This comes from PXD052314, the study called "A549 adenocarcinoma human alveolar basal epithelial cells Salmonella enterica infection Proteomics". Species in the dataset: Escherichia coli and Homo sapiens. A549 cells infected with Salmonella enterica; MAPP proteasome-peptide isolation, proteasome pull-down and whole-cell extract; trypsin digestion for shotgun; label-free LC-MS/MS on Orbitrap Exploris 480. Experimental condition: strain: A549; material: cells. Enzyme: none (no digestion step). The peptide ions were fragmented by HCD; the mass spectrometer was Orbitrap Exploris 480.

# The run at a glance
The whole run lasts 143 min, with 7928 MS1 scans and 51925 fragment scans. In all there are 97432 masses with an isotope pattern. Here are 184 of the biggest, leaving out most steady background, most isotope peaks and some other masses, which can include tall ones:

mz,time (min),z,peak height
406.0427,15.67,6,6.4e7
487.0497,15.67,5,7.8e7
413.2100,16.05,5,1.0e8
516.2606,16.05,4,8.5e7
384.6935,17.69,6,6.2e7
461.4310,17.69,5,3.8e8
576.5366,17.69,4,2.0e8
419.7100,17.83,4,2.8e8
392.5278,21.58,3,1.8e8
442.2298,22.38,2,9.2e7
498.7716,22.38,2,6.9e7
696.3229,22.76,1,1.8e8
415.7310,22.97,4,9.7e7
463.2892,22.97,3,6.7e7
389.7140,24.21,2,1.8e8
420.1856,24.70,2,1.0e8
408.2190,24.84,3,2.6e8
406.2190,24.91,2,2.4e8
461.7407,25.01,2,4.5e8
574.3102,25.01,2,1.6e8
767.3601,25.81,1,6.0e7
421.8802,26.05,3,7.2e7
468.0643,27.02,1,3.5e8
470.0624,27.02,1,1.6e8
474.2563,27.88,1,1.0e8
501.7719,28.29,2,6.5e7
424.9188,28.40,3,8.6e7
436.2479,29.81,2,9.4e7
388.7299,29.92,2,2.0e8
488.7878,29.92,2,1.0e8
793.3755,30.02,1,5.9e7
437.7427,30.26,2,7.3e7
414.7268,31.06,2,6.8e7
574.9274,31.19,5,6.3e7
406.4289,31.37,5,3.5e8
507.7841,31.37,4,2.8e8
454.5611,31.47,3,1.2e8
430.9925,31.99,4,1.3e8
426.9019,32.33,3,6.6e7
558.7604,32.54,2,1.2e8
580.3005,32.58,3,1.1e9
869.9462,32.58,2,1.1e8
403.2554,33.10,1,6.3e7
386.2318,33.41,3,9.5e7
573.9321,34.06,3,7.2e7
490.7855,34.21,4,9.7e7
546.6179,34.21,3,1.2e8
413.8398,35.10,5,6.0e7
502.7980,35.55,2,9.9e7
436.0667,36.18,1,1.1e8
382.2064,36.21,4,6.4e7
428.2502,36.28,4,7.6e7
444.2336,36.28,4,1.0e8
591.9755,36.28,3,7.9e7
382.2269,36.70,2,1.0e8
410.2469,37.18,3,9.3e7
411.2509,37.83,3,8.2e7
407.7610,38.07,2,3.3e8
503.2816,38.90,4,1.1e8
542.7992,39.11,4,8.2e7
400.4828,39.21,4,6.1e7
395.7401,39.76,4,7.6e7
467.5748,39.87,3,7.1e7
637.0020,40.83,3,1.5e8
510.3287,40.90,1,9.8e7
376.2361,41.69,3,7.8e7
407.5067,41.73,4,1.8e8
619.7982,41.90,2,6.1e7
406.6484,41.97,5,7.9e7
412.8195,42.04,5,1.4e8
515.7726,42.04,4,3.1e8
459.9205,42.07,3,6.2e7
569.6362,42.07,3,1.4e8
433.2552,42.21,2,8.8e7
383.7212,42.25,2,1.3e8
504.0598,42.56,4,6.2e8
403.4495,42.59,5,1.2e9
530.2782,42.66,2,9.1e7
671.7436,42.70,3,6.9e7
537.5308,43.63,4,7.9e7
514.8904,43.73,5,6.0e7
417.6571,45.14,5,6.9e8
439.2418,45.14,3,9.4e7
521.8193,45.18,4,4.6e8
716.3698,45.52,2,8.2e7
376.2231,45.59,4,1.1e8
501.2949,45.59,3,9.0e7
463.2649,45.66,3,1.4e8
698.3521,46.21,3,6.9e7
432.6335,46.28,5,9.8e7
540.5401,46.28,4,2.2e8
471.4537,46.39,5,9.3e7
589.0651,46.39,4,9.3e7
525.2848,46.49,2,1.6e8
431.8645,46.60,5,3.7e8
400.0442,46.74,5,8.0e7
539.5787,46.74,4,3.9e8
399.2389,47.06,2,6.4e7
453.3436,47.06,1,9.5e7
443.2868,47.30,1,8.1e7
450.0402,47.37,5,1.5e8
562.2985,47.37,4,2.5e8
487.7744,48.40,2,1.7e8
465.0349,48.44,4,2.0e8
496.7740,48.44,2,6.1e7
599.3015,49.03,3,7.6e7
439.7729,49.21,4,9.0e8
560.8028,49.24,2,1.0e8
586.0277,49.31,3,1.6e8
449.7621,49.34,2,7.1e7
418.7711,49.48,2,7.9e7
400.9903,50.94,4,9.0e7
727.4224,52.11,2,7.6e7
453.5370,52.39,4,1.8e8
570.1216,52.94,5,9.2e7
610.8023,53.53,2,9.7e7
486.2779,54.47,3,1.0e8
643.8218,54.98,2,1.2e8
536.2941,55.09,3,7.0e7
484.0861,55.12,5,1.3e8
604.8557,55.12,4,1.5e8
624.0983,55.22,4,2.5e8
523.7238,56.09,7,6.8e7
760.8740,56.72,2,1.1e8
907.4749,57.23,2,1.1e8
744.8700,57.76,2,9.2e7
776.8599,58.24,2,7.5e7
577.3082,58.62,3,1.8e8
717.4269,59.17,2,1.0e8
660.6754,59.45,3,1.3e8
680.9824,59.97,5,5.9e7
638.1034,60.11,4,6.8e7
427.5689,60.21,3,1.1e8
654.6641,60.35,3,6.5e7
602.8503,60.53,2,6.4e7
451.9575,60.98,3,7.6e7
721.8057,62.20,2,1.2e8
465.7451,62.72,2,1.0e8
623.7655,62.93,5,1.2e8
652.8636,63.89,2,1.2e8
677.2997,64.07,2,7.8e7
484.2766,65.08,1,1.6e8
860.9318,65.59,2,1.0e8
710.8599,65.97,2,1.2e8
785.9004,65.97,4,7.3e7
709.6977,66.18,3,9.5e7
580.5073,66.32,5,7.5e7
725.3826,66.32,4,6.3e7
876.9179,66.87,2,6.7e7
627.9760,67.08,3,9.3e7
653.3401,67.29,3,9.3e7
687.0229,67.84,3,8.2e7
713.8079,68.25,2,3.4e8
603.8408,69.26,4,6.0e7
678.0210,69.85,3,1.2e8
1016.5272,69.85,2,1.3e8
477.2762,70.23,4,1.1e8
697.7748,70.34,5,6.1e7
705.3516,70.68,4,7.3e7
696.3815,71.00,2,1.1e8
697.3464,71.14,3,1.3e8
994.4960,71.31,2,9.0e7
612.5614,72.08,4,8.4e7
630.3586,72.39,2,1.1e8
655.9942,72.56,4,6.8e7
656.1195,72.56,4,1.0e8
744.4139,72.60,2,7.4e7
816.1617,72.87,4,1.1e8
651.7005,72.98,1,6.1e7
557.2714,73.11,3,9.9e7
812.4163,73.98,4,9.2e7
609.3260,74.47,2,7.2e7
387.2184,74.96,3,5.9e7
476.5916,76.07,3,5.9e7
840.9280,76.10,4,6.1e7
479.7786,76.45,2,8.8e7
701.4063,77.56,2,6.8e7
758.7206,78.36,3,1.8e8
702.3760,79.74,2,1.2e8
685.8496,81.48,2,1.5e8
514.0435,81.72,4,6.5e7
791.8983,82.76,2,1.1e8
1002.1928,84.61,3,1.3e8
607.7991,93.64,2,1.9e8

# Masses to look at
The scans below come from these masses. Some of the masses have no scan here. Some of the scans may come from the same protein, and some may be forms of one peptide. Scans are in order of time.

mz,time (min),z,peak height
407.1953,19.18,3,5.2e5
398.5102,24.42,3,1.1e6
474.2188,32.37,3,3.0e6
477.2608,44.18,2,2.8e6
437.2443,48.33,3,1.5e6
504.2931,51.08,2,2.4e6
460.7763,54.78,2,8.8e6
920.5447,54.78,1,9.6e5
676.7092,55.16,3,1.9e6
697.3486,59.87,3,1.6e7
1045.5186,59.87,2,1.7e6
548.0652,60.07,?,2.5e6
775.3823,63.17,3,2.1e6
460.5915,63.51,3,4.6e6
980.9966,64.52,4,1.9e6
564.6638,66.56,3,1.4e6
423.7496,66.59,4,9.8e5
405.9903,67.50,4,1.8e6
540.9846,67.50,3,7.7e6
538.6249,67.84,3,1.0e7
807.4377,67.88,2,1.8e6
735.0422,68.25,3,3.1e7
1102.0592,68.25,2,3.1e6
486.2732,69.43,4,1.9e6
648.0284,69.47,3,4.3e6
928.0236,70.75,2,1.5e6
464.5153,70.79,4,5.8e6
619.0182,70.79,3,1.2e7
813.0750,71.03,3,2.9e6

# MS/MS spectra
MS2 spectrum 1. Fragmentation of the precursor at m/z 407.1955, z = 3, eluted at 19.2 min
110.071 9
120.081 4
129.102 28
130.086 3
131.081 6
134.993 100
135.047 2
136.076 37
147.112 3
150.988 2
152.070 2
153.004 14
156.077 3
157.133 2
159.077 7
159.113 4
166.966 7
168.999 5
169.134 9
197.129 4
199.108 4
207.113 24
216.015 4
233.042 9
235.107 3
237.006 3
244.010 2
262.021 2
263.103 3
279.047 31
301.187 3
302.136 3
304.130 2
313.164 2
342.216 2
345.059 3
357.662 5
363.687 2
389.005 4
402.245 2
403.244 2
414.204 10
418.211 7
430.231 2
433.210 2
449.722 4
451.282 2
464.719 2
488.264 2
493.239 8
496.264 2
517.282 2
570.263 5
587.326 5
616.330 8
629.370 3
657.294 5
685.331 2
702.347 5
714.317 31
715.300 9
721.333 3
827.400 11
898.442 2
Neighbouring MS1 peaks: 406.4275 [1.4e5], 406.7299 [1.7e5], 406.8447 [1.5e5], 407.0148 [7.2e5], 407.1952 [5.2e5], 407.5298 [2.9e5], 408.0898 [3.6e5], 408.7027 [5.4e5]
Suggested sequence: AYSALGSHREE 0.99
Peak identities:
Imm-Y: 136.076
y(6): 714.317
a(2): 207.113
y(7): 827.400
y(7)^2: 414.204
Imm-H: 110.071
y(9)^2: 493.239
y(4): 570.263
y(5): 657.294
y(6)^2: 357.662
y(8)^2: 449.722
b(2): 235.107
b(3)-18: 304.130
y(8): 898.442
Likely interfering peptide: KMSAVDGQRQV, charge 3, m/z 406.88; its peaks: y(3) 402.245, b(4) 418.211, b(5) 517.282, y(5) 587.326

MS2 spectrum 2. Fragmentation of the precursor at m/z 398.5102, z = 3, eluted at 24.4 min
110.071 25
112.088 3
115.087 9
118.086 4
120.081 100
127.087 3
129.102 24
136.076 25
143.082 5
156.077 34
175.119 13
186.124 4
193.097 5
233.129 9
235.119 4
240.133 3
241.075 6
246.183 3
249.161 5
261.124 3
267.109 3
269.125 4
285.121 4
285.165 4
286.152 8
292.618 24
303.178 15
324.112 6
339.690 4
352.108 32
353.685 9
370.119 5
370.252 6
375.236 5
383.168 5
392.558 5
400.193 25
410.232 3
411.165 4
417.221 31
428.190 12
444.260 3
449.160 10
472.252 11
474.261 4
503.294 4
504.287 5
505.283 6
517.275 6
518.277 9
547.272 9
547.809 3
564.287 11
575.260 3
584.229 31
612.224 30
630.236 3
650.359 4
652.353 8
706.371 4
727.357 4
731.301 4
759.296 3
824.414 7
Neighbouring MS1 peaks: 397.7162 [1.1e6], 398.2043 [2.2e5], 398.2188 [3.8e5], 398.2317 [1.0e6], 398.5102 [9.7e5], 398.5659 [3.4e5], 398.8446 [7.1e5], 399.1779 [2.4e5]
Suggested sequence: ECHPYFNQR 0.99
Peak identities:
Imm-F: 120.081
b(3)-18: 352.108
y(3): 417.221
b(5)-18: 612.224
Imm-Y: 136.076
y(3)-17: 400.193
Imm-H: 110.071
y(2): 303.178
y(1): 175.119
y(4): 564.287
b(4)-18: 449.160
internal PY-28: 233.129
y(2)-17: 286.152
y(6): 824.414
internal CH: 241.075
b(3): 370.119
y(5): 727.357
internal HP: 235.119
y(2)-18: 285.165
b(5): 630.236
b(6)-18: 759.296
Imm-R-17: 112.088
internal PY: 261.124

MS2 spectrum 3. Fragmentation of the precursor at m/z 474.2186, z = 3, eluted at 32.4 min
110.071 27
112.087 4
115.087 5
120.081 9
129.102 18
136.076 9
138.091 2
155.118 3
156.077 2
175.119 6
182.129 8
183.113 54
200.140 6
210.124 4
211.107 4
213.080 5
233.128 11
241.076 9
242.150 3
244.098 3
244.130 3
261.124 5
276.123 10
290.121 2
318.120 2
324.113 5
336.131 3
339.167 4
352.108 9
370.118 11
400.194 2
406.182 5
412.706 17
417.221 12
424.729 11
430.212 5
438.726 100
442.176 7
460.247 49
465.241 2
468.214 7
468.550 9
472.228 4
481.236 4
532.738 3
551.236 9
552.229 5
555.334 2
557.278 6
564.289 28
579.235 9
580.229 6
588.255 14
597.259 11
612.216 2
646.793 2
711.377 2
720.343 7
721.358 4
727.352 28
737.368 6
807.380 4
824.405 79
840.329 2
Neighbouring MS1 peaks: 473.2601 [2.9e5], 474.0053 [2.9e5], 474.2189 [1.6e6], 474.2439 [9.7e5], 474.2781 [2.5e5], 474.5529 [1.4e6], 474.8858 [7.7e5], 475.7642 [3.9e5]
Against scan 2, this peptide measures about 227.13 Da heavier. Recurring here: scan 2's y(1), y(3), y(4), y(5) and y(6).
Suggested sequence: QVECHPYFNQR 0.99
Peak identities:
y(6): 824.405
y(4): 564.289
y(5): 727.352
Imm-H: 110.071
y(6)^2: 412.706
y(9)-18^2: 588.255
y(3): 417.221
y(9)^2: 597.259
internal PY-28: 233.128
internal ECH: 370.118
internal ECH-18: 352.108
Imm-F: 120.081
Imm-Y: 136.076
internal CH: 241.076
b(5)-18: 579.235
p-18^3 isotope: 468.550
b(4)-18: 442.176
p-18^3: 468.214
a(2): 200.140
y(1): 175.119
internal PY: 261.124
internal CH-28: 213.080
y(7)^2: 481.236
b(2)-18: 210.124
y(6)-17: 807.380
b(2)-17: 211.107
Imm-R-17: 112.087
b(3)-18: 339.167
y(8)^2: 532.738
b(5)-18^2: 290.121
y(10)^2: 646.793
y(3)-17: 400.194
b(7)-17: 840.329

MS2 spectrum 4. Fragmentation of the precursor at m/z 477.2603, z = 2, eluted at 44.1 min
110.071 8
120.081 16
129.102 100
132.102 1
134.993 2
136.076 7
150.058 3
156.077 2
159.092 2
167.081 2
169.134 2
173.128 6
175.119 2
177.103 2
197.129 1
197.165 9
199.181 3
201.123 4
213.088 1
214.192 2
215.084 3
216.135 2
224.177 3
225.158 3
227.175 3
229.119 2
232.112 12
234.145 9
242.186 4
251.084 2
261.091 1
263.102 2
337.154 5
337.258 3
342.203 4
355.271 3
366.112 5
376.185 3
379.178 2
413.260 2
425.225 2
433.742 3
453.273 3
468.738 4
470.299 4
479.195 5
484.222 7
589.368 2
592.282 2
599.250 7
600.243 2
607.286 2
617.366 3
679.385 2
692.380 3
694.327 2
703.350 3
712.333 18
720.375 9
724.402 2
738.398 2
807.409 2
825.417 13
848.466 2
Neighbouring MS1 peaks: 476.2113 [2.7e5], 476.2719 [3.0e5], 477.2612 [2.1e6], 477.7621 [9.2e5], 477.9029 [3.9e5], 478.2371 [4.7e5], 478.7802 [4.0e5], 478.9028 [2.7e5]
Suggested sequence: KLLDFCKS 0.99
Peak identities:
y(6): 712.333
Imm-F: 120.081
y(7): 825.417
b(6): 720.375
y(2): 234.145
y(5): 599.250
y(4): 484.222
y(3): 337.154
internal LDFC: 479.195
internal DFC: 366.112
b(4): 470.299
b(2): 242.186
internal LLD: 342.203
b(2)-17: 225.158
b(4)-17: 453.273
a(6): 692.380
internal LDF: 376.185
b(5): 617.366
b(3): 355.271
b(6)-17: 703.350
b(3)-18: 337.258
b(2)-18: 224.177
internal FCK: 379.178
y(6)-18: 694.327
y(7)-18: 807.409
b(7): 848.466
a(2): 214.192
a(5): 589.368
y(2)-18: 216.135

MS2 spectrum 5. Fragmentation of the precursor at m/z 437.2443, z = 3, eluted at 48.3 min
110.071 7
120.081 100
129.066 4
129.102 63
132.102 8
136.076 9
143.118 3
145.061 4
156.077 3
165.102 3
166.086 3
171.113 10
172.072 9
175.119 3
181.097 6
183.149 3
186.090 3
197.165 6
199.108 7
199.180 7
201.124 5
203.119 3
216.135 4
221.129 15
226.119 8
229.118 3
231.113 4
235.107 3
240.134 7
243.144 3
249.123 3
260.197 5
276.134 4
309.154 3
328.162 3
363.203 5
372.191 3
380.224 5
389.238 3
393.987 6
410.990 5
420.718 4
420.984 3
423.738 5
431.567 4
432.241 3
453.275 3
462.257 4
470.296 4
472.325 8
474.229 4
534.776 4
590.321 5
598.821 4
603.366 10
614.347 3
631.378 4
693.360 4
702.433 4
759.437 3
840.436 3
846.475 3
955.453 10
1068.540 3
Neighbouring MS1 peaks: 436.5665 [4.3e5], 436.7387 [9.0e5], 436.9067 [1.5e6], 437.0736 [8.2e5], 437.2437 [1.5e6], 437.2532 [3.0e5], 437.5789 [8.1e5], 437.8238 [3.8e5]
Relative to scan 4, this peptide measures about 356.21 Da heavier. Shared peaks include that scan's b(4). Shifted by that mass: scan 4's y(3) to 693.360 (y(6) here), y(4) to 840.436 (y(7) here), y(5) to 955.453 (y(8) here), y(6) to 1068.540 (y(9) here).
Suggested sequence: KLLDFCKSKDI 0.99
Peak identities:
Imm-F: 120.081
y(8): 955.453
y(1): 132.102
y(9)^2: 534.776
y(6): 693.360
p-17^3: 431.567
y(4): 462.257
y(7)^2: 420.718
b(4): 470.296
y(9): 1068.540
b(4)-17: 453.275
y(2)-18: 229.118
y(7): 840.436

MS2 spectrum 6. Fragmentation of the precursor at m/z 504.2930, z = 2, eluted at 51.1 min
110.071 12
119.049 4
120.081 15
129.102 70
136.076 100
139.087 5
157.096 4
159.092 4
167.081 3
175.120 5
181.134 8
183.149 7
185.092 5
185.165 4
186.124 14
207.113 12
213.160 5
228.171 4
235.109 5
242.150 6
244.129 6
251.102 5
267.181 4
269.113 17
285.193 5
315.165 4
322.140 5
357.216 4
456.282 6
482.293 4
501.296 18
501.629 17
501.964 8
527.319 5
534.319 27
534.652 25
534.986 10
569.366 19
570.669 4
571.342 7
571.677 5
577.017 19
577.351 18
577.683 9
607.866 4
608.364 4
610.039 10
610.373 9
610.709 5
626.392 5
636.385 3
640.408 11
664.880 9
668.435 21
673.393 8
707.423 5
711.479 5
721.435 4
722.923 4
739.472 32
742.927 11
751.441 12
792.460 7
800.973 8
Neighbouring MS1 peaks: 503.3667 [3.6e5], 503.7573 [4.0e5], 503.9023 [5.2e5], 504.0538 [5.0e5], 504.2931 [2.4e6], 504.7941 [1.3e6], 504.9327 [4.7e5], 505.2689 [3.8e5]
Suggested sequence: KDIVLVAYS 0.99
Peak identities:
Imm-Y: 136.076
b(7): 739.472
b(6): 668.435
b(5): 569.366
y(2): 269.113
b(4): 456.282
b(2): 244.129
a(7): 711.479
y(2)-18: 251.102
y(3)-18: 322.140
b(3): 357.216

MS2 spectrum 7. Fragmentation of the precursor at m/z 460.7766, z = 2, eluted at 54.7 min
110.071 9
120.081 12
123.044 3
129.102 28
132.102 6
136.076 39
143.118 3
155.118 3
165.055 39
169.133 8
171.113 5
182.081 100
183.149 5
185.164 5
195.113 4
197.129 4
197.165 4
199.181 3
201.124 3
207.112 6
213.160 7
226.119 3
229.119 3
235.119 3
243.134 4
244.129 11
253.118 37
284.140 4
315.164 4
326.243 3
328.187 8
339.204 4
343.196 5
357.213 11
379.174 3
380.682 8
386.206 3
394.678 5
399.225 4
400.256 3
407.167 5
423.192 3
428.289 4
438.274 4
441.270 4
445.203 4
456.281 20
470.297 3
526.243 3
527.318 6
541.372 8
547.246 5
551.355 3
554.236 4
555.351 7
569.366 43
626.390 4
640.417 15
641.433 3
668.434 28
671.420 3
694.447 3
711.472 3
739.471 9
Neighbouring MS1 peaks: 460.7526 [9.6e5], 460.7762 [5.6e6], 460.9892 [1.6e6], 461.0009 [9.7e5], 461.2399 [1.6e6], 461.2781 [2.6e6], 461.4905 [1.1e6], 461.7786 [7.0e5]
Relative to scan 6, this peptide measures about 87.03 Da lighter. Recurring here: scan 6's b(2), b(3), b(4), b(5), b(6) and b(7). Moved by the same mass: scan 6's y(2) to 182.081 (y(1) here).
Suggested sequence: KDIVLVAY 0.95
Peak identities:
y(1): 182.081
b(5): 569.366
Imm-Y: 136.076
y(2): 253.118
b(6): 668.434
b(4): 456.281
b(3): 357.213
b(2): 244.129
b(7): 739.471
a(5): 541.372
internal DIV: 328.187
internal IV: 213.160
internal VA: 171.113
internal IV-28: 185.164
internal DIVL: 441.270
b(4)-18: 438.274
a(4): 428.289
b(3)-18: 339.204
internal DI: 229.119
b(2)-18: 226.119
internal DI-28: 201.124
a(7): 711.472
internal VA-28: 143.118
b(5)-18: 551.355
internal IVL: 326.243

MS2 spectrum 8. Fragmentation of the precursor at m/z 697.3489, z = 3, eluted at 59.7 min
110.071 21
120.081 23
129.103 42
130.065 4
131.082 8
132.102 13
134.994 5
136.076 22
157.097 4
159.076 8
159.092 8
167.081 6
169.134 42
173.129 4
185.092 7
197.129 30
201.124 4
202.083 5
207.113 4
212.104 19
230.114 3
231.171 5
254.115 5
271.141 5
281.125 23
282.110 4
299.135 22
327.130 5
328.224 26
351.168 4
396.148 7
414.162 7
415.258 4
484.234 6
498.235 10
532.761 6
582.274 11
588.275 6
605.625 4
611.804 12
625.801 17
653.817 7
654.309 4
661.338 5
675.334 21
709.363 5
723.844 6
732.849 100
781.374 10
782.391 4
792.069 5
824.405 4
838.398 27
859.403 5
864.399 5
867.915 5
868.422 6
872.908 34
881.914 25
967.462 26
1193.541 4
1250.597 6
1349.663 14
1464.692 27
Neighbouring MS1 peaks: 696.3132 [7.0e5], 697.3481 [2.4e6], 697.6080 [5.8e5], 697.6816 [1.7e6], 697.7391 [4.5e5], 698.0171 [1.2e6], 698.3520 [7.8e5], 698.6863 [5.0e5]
Suggested sequence: SALGSHREEPWVDPNSPVL 0.99
Peak identities:
b(13)^2: 732.849
internal PV-28: 169.134
b(16)-18^2: 872.908
internal PV: 197.129
b(15)^2: 838.398
b(13): 1464.692
y(3): 328.224
b(9): 967.462
b(16)^2: 881.914
internal PNS-18: 281.125
internal PNS: 299.135
b(12)^2: 675.334
Imm-H: 110.071
internal PN: 212.104
b(11)^2: 625.801
b(12): 1349.663
y(1): 132.102
b(14)^2: 781.374
internal PWVD: 498.235
Imm-W: 159.092
b(2): 159.076
a(2): 131.082
internal DPNS: 414.162
internal SP: 185.092
b(10)^2: 532.761
b(11): 1250.597
b(13)-18^2: 723.844
b(9)^2: 484.234
internal SP-18: 167.081
y(2): 231.171
internal DPN: 327.130
internal NS: 202.083
y(4): 415.258
internal SP-28: 157.097

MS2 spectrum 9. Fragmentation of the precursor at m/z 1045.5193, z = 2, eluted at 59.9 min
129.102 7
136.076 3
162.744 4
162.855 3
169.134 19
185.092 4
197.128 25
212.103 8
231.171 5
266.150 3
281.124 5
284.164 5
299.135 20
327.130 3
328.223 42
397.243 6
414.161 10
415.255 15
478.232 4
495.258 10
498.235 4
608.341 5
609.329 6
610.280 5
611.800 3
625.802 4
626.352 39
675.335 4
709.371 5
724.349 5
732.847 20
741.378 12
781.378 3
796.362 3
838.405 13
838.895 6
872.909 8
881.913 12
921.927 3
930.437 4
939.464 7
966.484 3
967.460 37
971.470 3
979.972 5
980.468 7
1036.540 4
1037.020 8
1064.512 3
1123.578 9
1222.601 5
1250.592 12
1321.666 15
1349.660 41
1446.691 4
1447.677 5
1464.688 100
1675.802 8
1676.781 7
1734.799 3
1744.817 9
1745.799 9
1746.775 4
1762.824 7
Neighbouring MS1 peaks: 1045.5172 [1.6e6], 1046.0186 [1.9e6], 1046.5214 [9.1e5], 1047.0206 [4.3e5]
The same neutral mass as scan 8, at another charge and at about the same time. Recurring here: that scan's b(12)^2, b(13), b(13)^2, b(14)^2, b(16)^2, y(2), y(3) and y(4).
Suggested sequence: SALGSHREEPWVDPNSPVL 0.99
Peak identities:
b(13): 1464.688
y(3): 328.223
b(12): 1349.660
y(6): 626.352
b(9): 967.460
internal PV: 197.128
internal PNS: 299.135
b(13)^2: 732.847
internal PV-28: 169.134
y(4): 415.255
a(12): 1321.666
b(11): 1250.592
y(7): 741.378
b(16)^2: 881.913
internal DPNS: 414.161
internal PNSPV: 495.258
b(16)-18: 1744.817
b(16)-17: 1745.799
y(10): 1123.578
b(16)-18^2: 872.909
internal PN: 212.103
b(18)^2 isotope: 980.468
b(16): 1762.824
a(9): 939.464
y(4)-18: 397.243
y(6)-17: 609.329
b(18)^2: 979.972
y(7)-17: 724.349
a(11): 1222.601
internal PNS-18: 281.124
y(6)-18: 608.341
b(7): 709.371
y(2): 231.171
internal PWVD: 498.235
b(12)^2: 675.335
b(17)^2: 930.437
internal SP: 185.092
b(11)^2: 625.802
internal DPN: 327.130
y(17)^2: 966.484
b(14)^2: 781.378
b(10): 1064.512
b(17)-17^2: 921.927

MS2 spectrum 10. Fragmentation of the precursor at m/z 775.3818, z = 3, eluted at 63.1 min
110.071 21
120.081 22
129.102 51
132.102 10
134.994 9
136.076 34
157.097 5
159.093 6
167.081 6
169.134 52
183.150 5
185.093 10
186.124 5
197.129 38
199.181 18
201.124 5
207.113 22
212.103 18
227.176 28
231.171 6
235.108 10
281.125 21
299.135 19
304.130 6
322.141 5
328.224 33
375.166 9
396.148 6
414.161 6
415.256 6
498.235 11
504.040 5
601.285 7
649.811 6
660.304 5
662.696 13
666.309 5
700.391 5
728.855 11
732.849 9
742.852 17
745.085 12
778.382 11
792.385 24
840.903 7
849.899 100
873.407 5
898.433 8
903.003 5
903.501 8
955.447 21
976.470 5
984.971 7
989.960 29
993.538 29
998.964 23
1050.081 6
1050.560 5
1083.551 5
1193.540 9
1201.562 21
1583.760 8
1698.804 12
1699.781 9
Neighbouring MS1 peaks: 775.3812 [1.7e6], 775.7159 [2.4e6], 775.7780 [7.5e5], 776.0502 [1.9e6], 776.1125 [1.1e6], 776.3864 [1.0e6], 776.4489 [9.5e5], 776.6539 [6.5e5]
Compared with scan 8, this peptide measures about 234.10 Da heavier. The peaks in common include that scan's y(1), y(2), y(3) and y(4). Shifted by that mass, divided by the ion's charge: that scan's b(9) to 1201.562 (b(11) here), b(9)^2 to 601.285 (b(11)^2 here), b(10)^2 to 649.811 (b(12)^2 here), b(11)^2 to 742.852 (b(13)^2 here), b(12) to 1583.760 (b(14) here).
Suggested sequence: AYSALGSHREEPWVDPNSPVL 0.99
Peak identities:
b(15)^2: 849.899
internal PV-28: 169.134
internal PV: 197.129
Imm-Y: 136.076
y(3): 328.224
b(18)-18^2: 989.960
b(14)^2: 792.385
b(18)^2: 998.964
a(2): 207.113
internal PNS-18: 281.125
Imm-H: 110.071
b(11): 1201.562
b(17)^2: 955.447
internal PNS: 299.135
internal PN: 212.103
b(13)^2: 742.852
b(15): 1698.804
internal PWVD: 498.235
b(2): 235.108
y(1): 132.102
internal SP: 185.093
b(4)-18: 375.166
b(14): 1583.760
b(16)^2: 898.433
b(11)^2: 601.285
y(2): 231.171
Imm-W: 159.093
b(3)-18: 304.130
internal DPNS: 414.161
internal SP-18: 167.081
y(4): 415.256
b(12)^2: 649.811
b(3): 322.141
internal SP-28: 157.097

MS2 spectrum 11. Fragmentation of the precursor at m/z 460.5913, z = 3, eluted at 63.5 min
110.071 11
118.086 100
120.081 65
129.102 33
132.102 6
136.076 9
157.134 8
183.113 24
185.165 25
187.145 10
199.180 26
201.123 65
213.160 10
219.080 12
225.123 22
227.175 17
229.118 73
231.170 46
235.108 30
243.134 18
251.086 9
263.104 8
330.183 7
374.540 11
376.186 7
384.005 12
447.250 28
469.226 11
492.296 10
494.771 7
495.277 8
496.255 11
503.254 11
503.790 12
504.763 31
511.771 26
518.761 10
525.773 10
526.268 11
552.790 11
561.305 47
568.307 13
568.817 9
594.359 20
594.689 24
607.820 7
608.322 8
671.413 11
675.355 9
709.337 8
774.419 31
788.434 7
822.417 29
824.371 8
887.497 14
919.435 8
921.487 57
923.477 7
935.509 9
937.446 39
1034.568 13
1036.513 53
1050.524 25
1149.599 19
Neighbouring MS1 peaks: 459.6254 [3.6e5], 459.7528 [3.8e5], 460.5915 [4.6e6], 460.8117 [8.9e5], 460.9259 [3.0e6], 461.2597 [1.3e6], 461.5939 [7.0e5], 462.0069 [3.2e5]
Suggested sequence: LDFCKSKDIVLV 0.99
Peak identities:
y(1): 118.086
b(2): 229.118
a(2): 201.123
Imm-F: 120.081
y(2): 231.170
b(8): 937.446
b(7): 822.417
b(9): 1050.524
b(10): 1149.599
b(8)^2: 469.226
b(9)^2: 525.773
y(2)-18: 213.160
b(8)-18: 919.435
b(3): 376.186

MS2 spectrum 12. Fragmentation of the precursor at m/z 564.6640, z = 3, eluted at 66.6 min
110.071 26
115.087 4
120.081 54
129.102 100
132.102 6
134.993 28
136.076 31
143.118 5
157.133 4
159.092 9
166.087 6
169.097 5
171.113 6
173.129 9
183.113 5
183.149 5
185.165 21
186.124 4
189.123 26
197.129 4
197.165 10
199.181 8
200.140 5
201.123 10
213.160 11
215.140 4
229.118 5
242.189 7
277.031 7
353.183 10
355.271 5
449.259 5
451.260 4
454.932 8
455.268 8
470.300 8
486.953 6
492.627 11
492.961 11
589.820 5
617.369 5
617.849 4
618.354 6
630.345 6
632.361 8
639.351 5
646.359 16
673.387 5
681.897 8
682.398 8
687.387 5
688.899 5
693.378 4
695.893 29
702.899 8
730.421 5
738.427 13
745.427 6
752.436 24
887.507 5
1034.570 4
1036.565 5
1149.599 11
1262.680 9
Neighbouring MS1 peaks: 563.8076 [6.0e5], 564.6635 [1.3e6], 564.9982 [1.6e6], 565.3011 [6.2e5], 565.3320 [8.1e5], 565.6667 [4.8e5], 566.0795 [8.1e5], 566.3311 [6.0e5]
Compared with scan 4, this peptide measures about 738.46 Da heavier. Shared peaks include scan 4's b(2), b(3), b(4) and b(5).
Suggested sequence: KLLDFCKSKDIVLVA 0.99
Peak identities:
Imm-F: 120.081
b(12)^2: 695.893
y(2): 189.123
b(13)^2: 752.436
b(11)^2: 646.359
b(4): 470.300
b(2): 242.189
y(2)-18: 171.113
b(3): 355.271
b(12)-17^2: 687.387
b(5): 617.369
b(10)^2: 589.820

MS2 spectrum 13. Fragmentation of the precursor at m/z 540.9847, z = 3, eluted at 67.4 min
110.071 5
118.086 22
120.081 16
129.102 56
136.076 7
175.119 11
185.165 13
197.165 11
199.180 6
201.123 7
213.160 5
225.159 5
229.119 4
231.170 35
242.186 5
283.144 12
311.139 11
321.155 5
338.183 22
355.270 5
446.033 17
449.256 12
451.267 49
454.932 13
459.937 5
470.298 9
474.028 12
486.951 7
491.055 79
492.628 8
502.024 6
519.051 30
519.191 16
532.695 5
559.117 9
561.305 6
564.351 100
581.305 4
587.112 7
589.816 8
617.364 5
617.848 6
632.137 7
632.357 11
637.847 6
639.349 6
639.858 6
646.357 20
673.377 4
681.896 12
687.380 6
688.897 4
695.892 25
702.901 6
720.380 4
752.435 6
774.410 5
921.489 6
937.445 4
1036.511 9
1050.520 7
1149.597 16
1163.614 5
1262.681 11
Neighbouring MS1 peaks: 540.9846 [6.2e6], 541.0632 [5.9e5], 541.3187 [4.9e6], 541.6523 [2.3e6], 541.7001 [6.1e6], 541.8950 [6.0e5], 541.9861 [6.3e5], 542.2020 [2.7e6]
Relative to scan 12, this peptide measures about 71.04 Da lighter. Recurring here: scan 12's b(2), b(3), b(4), b(5), b(10)^2, b(11)^2, b(12)^2 and b(13)^2. Shifted by that mass: that scan's y(2) to 118.086 (y(1) here).
Suggested sequence: KLLDFCKSKDIVLV 0.99
Peak identities:
y(2): 231.170
b(12)^2: 695.892
y(1): 118.086
b(11)^2: 646.357
Imm-F: 120.081
b(4): 470.298
b(10)^2: 589.816
b(11)-17^2: 637.847
b(13)^2: 752.435
b(12)-17^2: 687.380
y(2)-18: 213.160
b(2): 242.186
b(3): 355.270
b(5): 617.364
b(2)-17: 225.159
b(10)-17^2: 581.305
b(6): 720.380

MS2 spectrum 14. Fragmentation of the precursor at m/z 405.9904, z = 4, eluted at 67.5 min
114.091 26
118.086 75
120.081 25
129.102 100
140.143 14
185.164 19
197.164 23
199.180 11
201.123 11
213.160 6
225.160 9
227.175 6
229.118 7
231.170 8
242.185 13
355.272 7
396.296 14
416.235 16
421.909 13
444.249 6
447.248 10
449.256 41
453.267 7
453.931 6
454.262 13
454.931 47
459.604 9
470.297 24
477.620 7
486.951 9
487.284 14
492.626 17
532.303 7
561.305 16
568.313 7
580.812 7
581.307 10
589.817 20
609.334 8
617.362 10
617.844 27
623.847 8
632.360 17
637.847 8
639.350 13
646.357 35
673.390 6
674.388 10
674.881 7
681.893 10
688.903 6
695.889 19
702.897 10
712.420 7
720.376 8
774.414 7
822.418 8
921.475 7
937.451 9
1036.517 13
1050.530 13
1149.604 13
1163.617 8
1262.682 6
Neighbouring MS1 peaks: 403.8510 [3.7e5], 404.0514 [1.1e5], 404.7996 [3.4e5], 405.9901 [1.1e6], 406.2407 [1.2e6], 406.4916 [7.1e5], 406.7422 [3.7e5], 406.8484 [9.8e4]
Same neutral mass as scan 13, at another charge and at about the same time. Shared peaks include that scan's b(4), b(5), b(6), b(10)^2, b(11)^2, b(12)^2, y(1) and y(2).
Suggested sequence: KLLDFCKSKDIVLV 0.99
Peak identities:
y(1): 118.086
b(11)^2: 646.357
Imm-F: 120.081
b(4): 470.297
b(10)^2: 589.817
b(12)^2: 695.889
b(2): 242.185
b(10)-17^2: 581.307
b(5): 617.362
b(2)-17: 225.160
b(6): 720.376
y(2): 231.170
b(11)-17^2: 637.847
b(4)-17: 453.267
b(9)^2: 532.303
b(10)-18^2: 580.812
b(3): 355.272
y(2)-18: 213.160

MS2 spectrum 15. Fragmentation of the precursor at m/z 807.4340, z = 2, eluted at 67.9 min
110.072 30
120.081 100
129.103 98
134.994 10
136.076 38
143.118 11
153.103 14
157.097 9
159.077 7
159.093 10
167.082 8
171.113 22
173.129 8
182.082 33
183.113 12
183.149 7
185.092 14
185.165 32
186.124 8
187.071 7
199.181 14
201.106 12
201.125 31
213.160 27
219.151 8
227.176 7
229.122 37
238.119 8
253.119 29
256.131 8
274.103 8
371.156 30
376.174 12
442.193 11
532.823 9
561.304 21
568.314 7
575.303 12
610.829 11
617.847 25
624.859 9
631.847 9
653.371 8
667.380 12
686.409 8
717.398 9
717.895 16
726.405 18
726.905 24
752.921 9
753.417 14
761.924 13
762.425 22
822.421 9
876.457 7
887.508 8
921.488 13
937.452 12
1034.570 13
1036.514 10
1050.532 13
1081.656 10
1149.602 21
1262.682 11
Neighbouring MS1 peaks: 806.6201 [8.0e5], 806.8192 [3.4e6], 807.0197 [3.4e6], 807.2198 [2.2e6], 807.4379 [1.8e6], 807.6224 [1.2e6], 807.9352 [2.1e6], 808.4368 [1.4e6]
Against scan 11, the neutral mass is about 234.10 Da heavier. Shared peaks include that scan's b(2), b(7), b(8), b(9) and b(10).
Suggested sequence: LDFCKSKDIVLVAY 0.99
Peak identities:
Imm-F: 120.081
Imm-Y: 136.076
b(2): 229.122
y(1): 182.082
a(2): 201.125
y(2): 253.119
b(10): 1149.602
b(9): 1050.532
b(8): 937.452
b(10)^2: 575.303
b(11): 1262.682
b(11)^2: 631.847
b(7): 822.421

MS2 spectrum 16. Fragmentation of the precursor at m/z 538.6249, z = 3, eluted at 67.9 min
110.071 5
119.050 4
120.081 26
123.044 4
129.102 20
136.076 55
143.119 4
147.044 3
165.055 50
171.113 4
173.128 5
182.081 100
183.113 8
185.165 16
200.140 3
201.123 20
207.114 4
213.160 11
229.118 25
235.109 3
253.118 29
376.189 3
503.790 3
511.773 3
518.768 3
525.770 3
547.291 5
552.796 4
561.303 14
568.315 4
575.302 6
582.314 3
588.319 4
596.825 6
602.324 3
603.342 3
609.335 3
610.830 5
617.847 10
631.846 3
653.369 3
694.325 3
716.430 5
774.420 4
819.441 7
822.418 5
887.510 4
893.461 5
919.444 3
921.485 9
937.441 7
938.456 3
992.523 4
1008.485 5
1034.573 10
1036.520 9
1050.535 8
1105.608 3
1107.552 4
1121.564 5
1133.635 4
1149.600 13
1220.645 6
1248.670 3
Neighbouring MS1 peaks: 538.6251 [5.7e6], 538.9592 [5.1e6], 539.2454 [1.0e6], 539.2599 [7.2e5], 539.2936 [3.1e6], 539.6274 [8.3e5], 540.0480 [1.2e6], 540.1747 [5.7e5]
Same neutral mass as scan 15, at another charge and at about the same time. Shared peaks include that scan's b(7), b(8), b(9), b(10), b(10)^2, b(11)^2, y(1) and y(2).
Suggested sequence: LDFCKSKDIVLVAY 0.99
Peak identities:
y(1): 182.081
Imm-Y: 136.076
y(2): 253.118
Imm-F: 120.081
b(2): 229.118
a(2): 201.123
internal IV-28: 185.165
b(10): 1149.600
internal IV: 213.160
b(9): 1050.535
b(8): 937.441
b(10)^2: 575.302
b(7): 822.418
internal VA-28: 143.119
internal VA: 171.113
b(3): 376.189
b(11)^2: 631.846
b(6): 694.325
b(9)^2: 525.770
y(2)-18: 235.109
b(8)-18: 919.444

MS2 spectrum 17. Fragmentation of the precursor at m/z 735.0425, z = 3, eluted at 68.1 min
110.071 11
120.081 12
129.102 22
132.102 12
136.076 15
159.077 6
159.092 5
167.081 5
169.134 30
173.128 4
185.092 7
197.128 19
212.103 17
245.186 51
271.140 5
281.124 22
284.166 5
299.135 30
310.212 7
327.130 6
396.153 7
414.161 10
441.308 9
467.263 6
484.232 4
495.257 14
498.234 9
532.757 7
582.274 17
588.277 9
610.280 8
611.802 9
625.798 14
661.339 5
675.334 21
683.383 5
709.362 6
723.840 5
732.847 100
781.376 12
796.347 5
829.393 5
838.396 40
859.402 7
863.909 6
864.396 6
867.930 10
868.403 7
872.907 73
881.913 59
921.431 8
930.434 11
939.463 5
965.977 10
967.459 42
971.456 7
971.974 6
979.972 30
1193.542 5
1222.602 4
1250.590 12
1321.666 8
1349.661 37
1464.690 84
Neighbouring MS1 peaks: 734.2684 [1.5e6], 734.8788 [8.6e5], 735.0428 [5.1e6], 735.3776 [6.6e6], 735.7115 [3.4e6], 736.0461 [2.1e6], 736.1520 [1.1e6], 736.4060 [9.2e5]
Compared with scan 8, this peptide measures about 113.08 Da heavier. Recurring here: scan 8's b(12), b(12)^2, b(13), b(13)^2, b(14)^2, b(15)^2, b(16)^2 and y(1). Shifted by that mass: scan 8's y(3) to 441.308 (y(4) here).
Suggested sequence: SALGSHREEPWVDPNSPVLL 0.99
Peak identities:
b(13)^2: 732.847
b(13): 1464.690
b(16)-18^2: 872.907
b(16)^2: 881.913
y(2): 245.186
b(9): 967.459
b(15)^2: 838.396
b(12): 1349.661
internal PNS: 299.135
b(18)^2: 979.972
internal PV-28: 169.134
internal PNS-18: 281.124
b(12)^2: 675.334
internal PV: 197.128
internal PN: 212.103
internal PNSPV: 495.257
b(11)^2: 625.798
y(1): 132.102
b(11): 1250.590
b(14)^2: 781.376
b(17)^2: 930.434
Imm-H: 110.071
internal DPNS: 414.161
internal PWVD: 498.234
y(4): 441.308
b(17)-18^2: 921.431
a(12): 1321.666
internal PVL: 310.212
internal SP: 185.092
b(10)^2: 532.757
b(18)-17^2: 971.456
b(2): 159.077
internal DPN: 327.130
Imm-W: 159.092
b(13)-18^2: 723.840
b(15)-18^2: 829.393
internal SP-18: 167.081
a(9): 939.463
a(11): 1222.602
b(9)^2: 484.232

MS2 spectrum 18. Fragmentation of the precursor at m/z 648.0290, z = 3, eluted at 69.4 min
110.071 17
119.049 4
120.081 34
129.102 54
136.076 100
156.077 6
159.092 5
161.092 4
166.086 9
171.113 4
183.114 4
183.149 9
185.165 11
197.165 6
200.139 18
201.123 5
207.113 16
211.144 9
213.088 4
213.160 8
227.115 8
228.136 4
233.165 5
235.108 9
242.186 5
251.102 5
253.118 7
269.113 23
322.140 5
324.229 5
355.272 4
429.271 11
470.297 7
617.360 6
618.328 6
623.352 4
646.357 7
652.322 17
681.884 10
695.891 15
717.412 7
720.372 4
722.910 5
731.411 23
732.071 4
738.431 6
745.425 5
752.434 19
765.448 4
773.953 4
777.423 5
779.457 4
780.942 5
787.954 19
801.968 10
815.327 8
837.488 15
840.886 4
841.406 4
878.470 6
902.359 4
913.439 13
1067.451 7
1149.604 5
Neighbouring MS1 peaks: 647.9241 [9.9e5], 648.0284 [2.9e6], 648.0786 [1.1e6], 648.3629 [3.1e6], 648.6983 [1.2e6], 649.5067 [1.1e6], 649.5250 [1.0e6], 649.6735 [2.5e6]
Compared with scan 12, the neutral mass is about 250.09 Da heavier. The peaks in common include that scan's b(2), b(3), b(4), b(5), b(11)^2, b(12)^2 and b(13)^2.
Suggested sequence: KLLDFCKSKDIVLVAYS 0.99
Peak identities:
Imm-Y: 136.076
Imm-F: 120.081
y(2): 269.113
b(13)^2: 752.434
b(12)^2: 695.891
b(15)^2: 837.488
b(14)^2: 801.968
b(11)^2: 646.357
b(4): 470.297
b(5): 617.360
y(2)-18: 251.102
b(2): 242.186
y(3)-18: 322.140
b(3): 355.272
b(6): 720.372

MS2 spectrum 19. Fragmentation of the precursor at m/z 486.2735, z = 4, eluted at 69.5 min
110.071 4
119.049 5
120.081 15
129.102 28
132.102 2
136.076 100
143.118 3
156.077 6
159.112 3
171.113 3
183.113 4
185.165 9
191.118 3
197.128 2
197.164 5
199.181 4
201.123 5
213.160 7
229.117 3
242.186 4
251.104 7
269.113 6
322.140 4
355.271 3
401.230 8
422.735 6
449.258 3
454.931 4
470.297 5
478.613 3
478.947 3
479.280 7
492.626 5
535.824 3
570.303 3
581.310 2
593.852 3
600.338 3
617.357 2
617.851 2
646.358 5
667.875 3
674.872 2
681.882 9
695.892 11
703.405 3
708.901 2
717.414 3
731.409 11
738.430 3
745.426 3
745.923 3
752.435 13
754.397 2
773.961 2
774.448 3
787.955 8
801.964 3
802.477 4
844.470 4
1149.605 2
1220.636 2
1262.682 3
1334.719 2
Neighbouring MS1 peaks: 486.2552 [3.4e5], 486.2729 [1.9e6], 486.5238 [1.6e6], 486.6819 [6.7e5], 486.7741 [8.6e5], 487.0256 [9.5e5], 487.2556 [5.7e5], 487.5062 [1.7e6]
The same neutral mass as scan 18, in a different charge state and at about the same time. Shared peaks include scan 18's b(3), b(4), b(5), b(11)^2, b(12)^2, b(13)^2, b(14)^2 and y(2).
Suggested sequence: KLLDFCKSKDIVLVAYS 0.99
Peak identities:
Imm-Y: 136.076
Imm-F: 120.081
b(13)^2: 752.435
b(12)^2: 695.892
internal IV-28: 185.165
internal IV: 213.160
y(2)-18: 251.104
y(2): 269.113
b(11)^2: 646.358
b(4): 470.297
internal LD-28: 201.123
y(3)-18: 322.140
b(2): 242.186
b(3): 355.271
b(14)^2: 801.964
internal LD: 229.117
internal VA-28: 143.118
b(5)-17: 600.338
internal VA: 171.113
b(5): 617.357

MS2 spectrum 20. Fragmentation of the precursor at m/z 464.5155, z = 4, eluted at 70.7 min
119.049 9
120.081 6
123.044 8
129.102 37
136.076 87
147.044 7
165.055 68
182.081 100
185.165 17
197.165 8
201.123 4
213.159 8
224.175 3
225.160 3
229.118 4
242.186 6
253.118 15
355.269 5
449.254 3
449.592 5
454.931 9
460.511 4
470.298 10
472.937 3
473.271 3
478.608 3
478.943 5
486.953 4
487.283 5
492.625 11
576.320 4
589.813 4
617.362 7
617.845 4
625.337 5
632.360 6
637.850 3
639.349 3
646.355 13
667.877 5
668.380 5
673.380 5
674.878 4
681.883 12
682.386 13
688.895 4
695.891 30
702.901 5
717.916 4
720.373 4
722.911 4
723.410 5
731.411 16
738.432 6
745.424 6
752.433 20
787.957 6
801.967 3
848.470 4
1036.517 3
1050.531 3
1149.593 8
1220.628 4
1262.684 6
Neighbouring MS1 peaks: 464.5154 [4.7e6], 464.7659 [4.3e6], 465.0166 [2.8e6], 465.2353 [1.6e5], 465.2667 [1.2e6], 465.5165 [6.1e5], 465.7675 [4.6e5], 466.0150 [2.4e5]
Against scan 19, the neutral mass is about 87.03 Da lighter. Recurring here: scan 19's b(2), b(3), b(4), b(5), b(11)^2, b(12)^2, b(13)^2 and b(14)^2. Moved by the same mass: that scan's y(2) to 182.081 (y(1) here).
Suggested sequence: KLLDFCKSKDIVLVAY 0.99
Peak identities:
y(1): 182.081
Imm-Y: 136.076
b(12)^2: 695.891
b(13)^2: 752.433
internal IV-28: 185.165
y(2): 253.118
b(11)^2: 646.355
b(4): 470.298
internal IV: 213.159
b(5): 617.362
Imm-F: 120.081
b(2): 242.186
b(3): 355.269
internal LD: 229.118
b(10)^2: 589.813
internal LD-28: 201.123
b(6): 720.373
b(7): 848.470
y(15)^3: 576.320
b(14)^2: 801.967
b(2)-17: 225.160
b(11)-17^2: 637.850
b(2)-18: 224.175

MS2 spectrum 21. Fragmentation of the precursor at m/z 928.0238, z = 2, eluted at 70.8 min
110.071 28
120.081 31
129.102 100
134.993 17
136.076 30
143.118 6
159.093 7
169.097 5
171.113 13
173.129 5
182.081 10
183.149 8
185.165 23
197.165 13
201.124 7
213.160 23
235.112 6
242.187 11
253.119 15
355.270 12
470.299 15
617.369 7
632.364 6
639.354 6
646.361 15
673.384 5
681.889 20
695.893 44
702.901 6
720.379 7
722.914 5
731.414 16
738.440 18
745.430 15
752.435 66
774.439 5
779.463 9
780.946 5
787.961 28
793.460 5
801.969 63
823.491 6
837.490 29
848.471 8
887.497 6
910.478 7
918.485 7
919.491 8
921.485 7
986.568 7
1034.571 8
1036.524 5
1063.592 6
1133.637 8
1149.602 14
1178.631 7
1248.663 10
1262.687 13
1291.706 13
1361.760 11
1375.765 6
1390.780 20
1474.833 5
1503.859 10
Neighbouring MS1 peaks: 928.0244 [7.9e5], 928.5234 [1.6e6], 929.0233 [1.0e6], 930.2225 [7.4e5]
The same neutral mass as scan 20, in a different charge state and at about the same time. Recurring here: that scan's b(6), b(7), b(11)^2, b(12)^2, b(13)^2, b(14)^2, y(1) and y(2).
Suggested sequence: KLLDFCKSKDIVLVAY 0.99
Peak identities:
b(13)^2: 752.435
b(14)^2: 801.969
b(12)^2: 695.893
Imm-F: 120.081
Imm-Y: 136.076
b(15)^2: 837.490
internal IV: 213.160
internal IV-28: 185.165
b(12): 1390.780
y(2): 253.119
b(4): 470.299
b(11)^2: 646.361
internal VA: 171.113
b(11): 1291.706
b(3): 355.270
b(2): 242.187
y(1): 182.081
b(13): 1503.859
b(7): 848.471
b(8)-17 isotope: 919.491
b(10): 1178.631
b(6): 720.379
b(8)-17: 918.485
b(5): 617.369
internal VA-28: 143.118
b(9): 1063.592
y(7)-18: 774.439
b(14)-17^2: 793.460

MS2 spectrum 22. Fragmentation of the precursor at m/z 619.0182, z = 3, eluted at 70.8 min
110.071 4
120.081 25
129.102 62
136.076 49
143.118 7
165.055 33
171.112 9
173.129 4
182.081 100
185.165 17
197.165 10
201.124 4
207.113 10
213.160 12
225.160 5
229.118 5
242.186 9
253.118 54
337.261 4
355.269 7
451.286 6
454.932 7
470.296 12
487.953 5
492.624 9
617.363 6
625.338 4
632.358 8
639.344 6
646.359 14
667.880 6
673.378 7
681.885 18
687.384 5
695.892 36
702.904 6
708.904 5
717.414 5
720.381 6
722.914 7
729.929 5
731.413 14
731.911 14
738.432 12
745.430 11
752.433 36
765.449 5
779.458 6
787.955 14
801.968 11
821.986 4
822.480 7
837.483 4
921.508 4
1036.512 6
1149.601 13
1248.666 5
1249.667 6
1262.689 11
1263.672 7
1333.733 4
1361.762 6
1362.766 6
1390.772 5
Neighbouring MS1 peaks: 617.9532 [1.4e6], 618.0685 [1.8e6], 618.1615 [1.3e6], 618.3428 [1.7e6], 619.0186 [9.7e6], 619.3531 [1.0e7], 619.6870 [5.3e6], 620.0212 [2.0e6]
Same neutral mass as scan 20, in a different charge state and at about the same time. The peaks in common include that scan's b(5), b(6), b(11)^2, b(12)^2, b(13)^2, b(14)^2, y(1) and y(2).
Suggested sequence: KLLDFCKSKDIVLVAY 0.99
Peak identities:
y(1): 182.081
y(2): 253.118
Imm-Y: 136.076
b(12)^2: 695.892
b(13)^2: 752.433
Imm-F: 120.081
internal IV-28: 185.165
b(11)^2: 646.359
internal IV: 213.160
b(4): 470.296
b(14)^2: 801.968
internal VA: 171.112
b(2): 242.186
b(3): 355.269
internal VA-28: 143.118
b(6): 720.381
b(5): 617.363
internal LD: 229.118
b(12): 1390.772
b(12)-17^2: 687.384
b(2)-17: 225.160
b(15)^2: 837.483
b(3)-18: 337.261
internal LD-28: 201.124

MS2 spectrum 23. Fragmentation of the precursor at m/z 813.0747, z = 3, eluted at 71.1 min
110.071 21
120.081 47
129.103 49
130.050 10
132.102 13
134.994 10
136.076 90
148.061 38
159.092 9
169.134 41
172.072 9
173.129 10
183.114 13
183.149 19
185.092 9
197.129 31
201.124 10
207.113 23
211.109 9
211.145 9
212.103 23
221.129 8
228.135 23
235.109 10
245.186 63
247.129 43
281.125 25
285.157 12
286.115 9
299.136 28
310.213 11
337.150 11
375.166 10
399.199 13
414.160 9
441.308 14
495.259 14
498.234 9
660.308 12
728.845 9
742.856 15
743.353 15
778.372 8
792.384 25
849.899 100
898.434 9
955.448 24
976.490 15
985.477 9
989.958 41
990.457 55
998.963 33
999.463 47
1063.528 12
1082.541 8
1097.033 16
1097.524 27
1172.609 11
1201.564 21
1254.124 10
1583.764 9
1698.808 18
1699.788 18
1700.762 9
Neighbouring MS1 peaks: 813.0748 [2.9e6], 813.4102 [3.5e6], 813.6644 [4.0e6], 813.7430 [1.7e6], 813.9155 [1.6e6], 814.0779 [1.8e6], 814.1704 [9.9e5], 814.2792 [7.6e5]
Against scan 10, this peptide measures about 113.08 Da heavier. The peaks in common include scan 10's b(14), b(14)^2, b(15), b(15)^2, b(16)^2, b(17)^2, b(18)^2 and y(1). Shifted by that mass: that scan's y(3) to 441.308 (y(4) here).
Suggested sequence: AYSALGSHREEPWVDPNSPVLL 0.90
Peak identities:
b(15)^2: 849.899
Imm-Y: 136.076
y(2): 245.186
b(18)-17^2: 990.457
b(18)^2 isotope: 999.463
internal PV-28: 169.134
b(18)-18^2: 989.958
b(18)^2: 998.963
internal PV: 197.129
internal PNS: 299.136
internal PNS-18: 281.125
b(14)^2: 792.384
b(17)^2: 955.448
internal PN: 212.103
a(2): 207.113
b(11): 1201.564
Imm-H: 110.071
b(15): 1698.808
b(20)^2: 1097.033
b(13)^2 isotope: 743.353
b(13)^2: 742.856
internal PNSPV: 495.259
y(4): 441.308
y(1): 132.102
internal PVL: 310.213
b(2): 235.109
b(4)-18: 375.166
b(14): 1583.764
internal PWVD: 498.234
internal DPNS: 414.160
Imm-W: 159.092
b(16)^2: 898.434
internal SP: 185.092

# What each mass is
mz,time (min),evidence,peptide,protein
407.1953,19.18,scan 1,AYSALGSHREE,AKR1C1 (or a close relative)
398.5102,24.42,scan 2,ECHPYFNQR,AKR1C1 (or a close relative)
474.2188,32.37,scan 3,QVECHPYFNQR,AKR1C1 (or a close relative)
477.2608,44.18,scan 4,KLLDFCKS,AKR1C1 (or a close relative)
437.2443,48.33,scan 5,KLLDFCKSKDI,AKR1C1 (or a close relative)
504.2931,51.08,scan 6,KDIVLVAYS,AKR1C1 (or a close relative)
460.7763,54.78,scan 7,KDIVLVAY,AKR1C1 (or a close relative)
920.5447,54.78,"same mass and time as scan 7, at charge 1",KDIVLVAY,AKR1C1 (or a close relative)
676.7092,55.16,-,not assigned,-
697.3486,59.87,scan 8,SALGSHREEPWVDPNSPVL,AKR1C1 (or a close relative)
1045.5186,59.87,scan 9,SALGSHREEPWVDPNSPVL,AKR1C1 (or a close relative)
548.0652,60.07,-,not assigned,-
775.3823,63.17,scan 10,AYSALGSHREEPWVDPNSPVL,AKR1C1 (or a close relative)
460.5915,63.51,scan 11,LDFCKSKDIVLV,AKR1C1 (or a close relative)
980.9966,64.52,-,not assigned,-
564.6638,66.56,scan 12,KLLDFCKSKDIVLVA,AKR1C1 (or a close relative)
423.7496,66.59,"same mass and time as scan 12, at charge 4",KLLDFCKSKDIVLVA,AKR1C1 (or a close relative)
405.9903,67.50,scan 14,KLLDFCKSKDIVLV,AKR1C1 (or a close relative)
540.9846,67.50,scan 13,KLLDFCKSKDIVLV,AKR1C1 (or a close relative)
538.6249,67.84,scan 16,LDFCKSKDIVLVAY,AKR1C1 (or a close relative)
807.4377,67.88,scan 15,LDFCKSKDIVLVAY,AKR1C1 (or a close relative)
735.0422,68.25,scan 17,SALGSHREEPWVDPNSPVLL,AKR1C1 (or a close relative)
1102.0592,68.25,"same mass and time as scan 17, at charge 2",SALGSHREEPWVDPNSPVLL,AKR1C1 (or a close relative)
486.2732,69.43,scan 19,KLLDFCKSKDIVLVAYS,AKR1C1 (or a close relative)
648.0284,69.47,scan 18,KLLDFCKSKDIVLVAYS,AKR1C1 (or a close relative)
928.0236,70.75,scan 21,KLLDFCKSKDIVLVAY,AKR1C1 (or a close relative)
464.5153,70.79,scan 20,KLLDFCKSKDIVLVAY,AKR1C1 (or a close relative)
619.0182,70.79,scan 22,KLLDFCKSKDIVLVAY,AKR1C1 (or a close relative)
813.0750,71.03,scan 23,AYSALGSHREEPWVDPNSPVLL,AKR1C1 (or a close relative)

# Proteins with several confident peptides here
- Scans 1, 2, 3, 4, 5, 6, 7, 8, 9, 10, 11, 12, 13, 14, 15, 16, 17, 18, 19, 20, 21, 22 and 23: 17 peptides of Aldo-keto reductase family 1 member C1 (AKR1C1, Q04828). These scans cover residues 190-236 of its 323 residues. Each could also come from a close relative.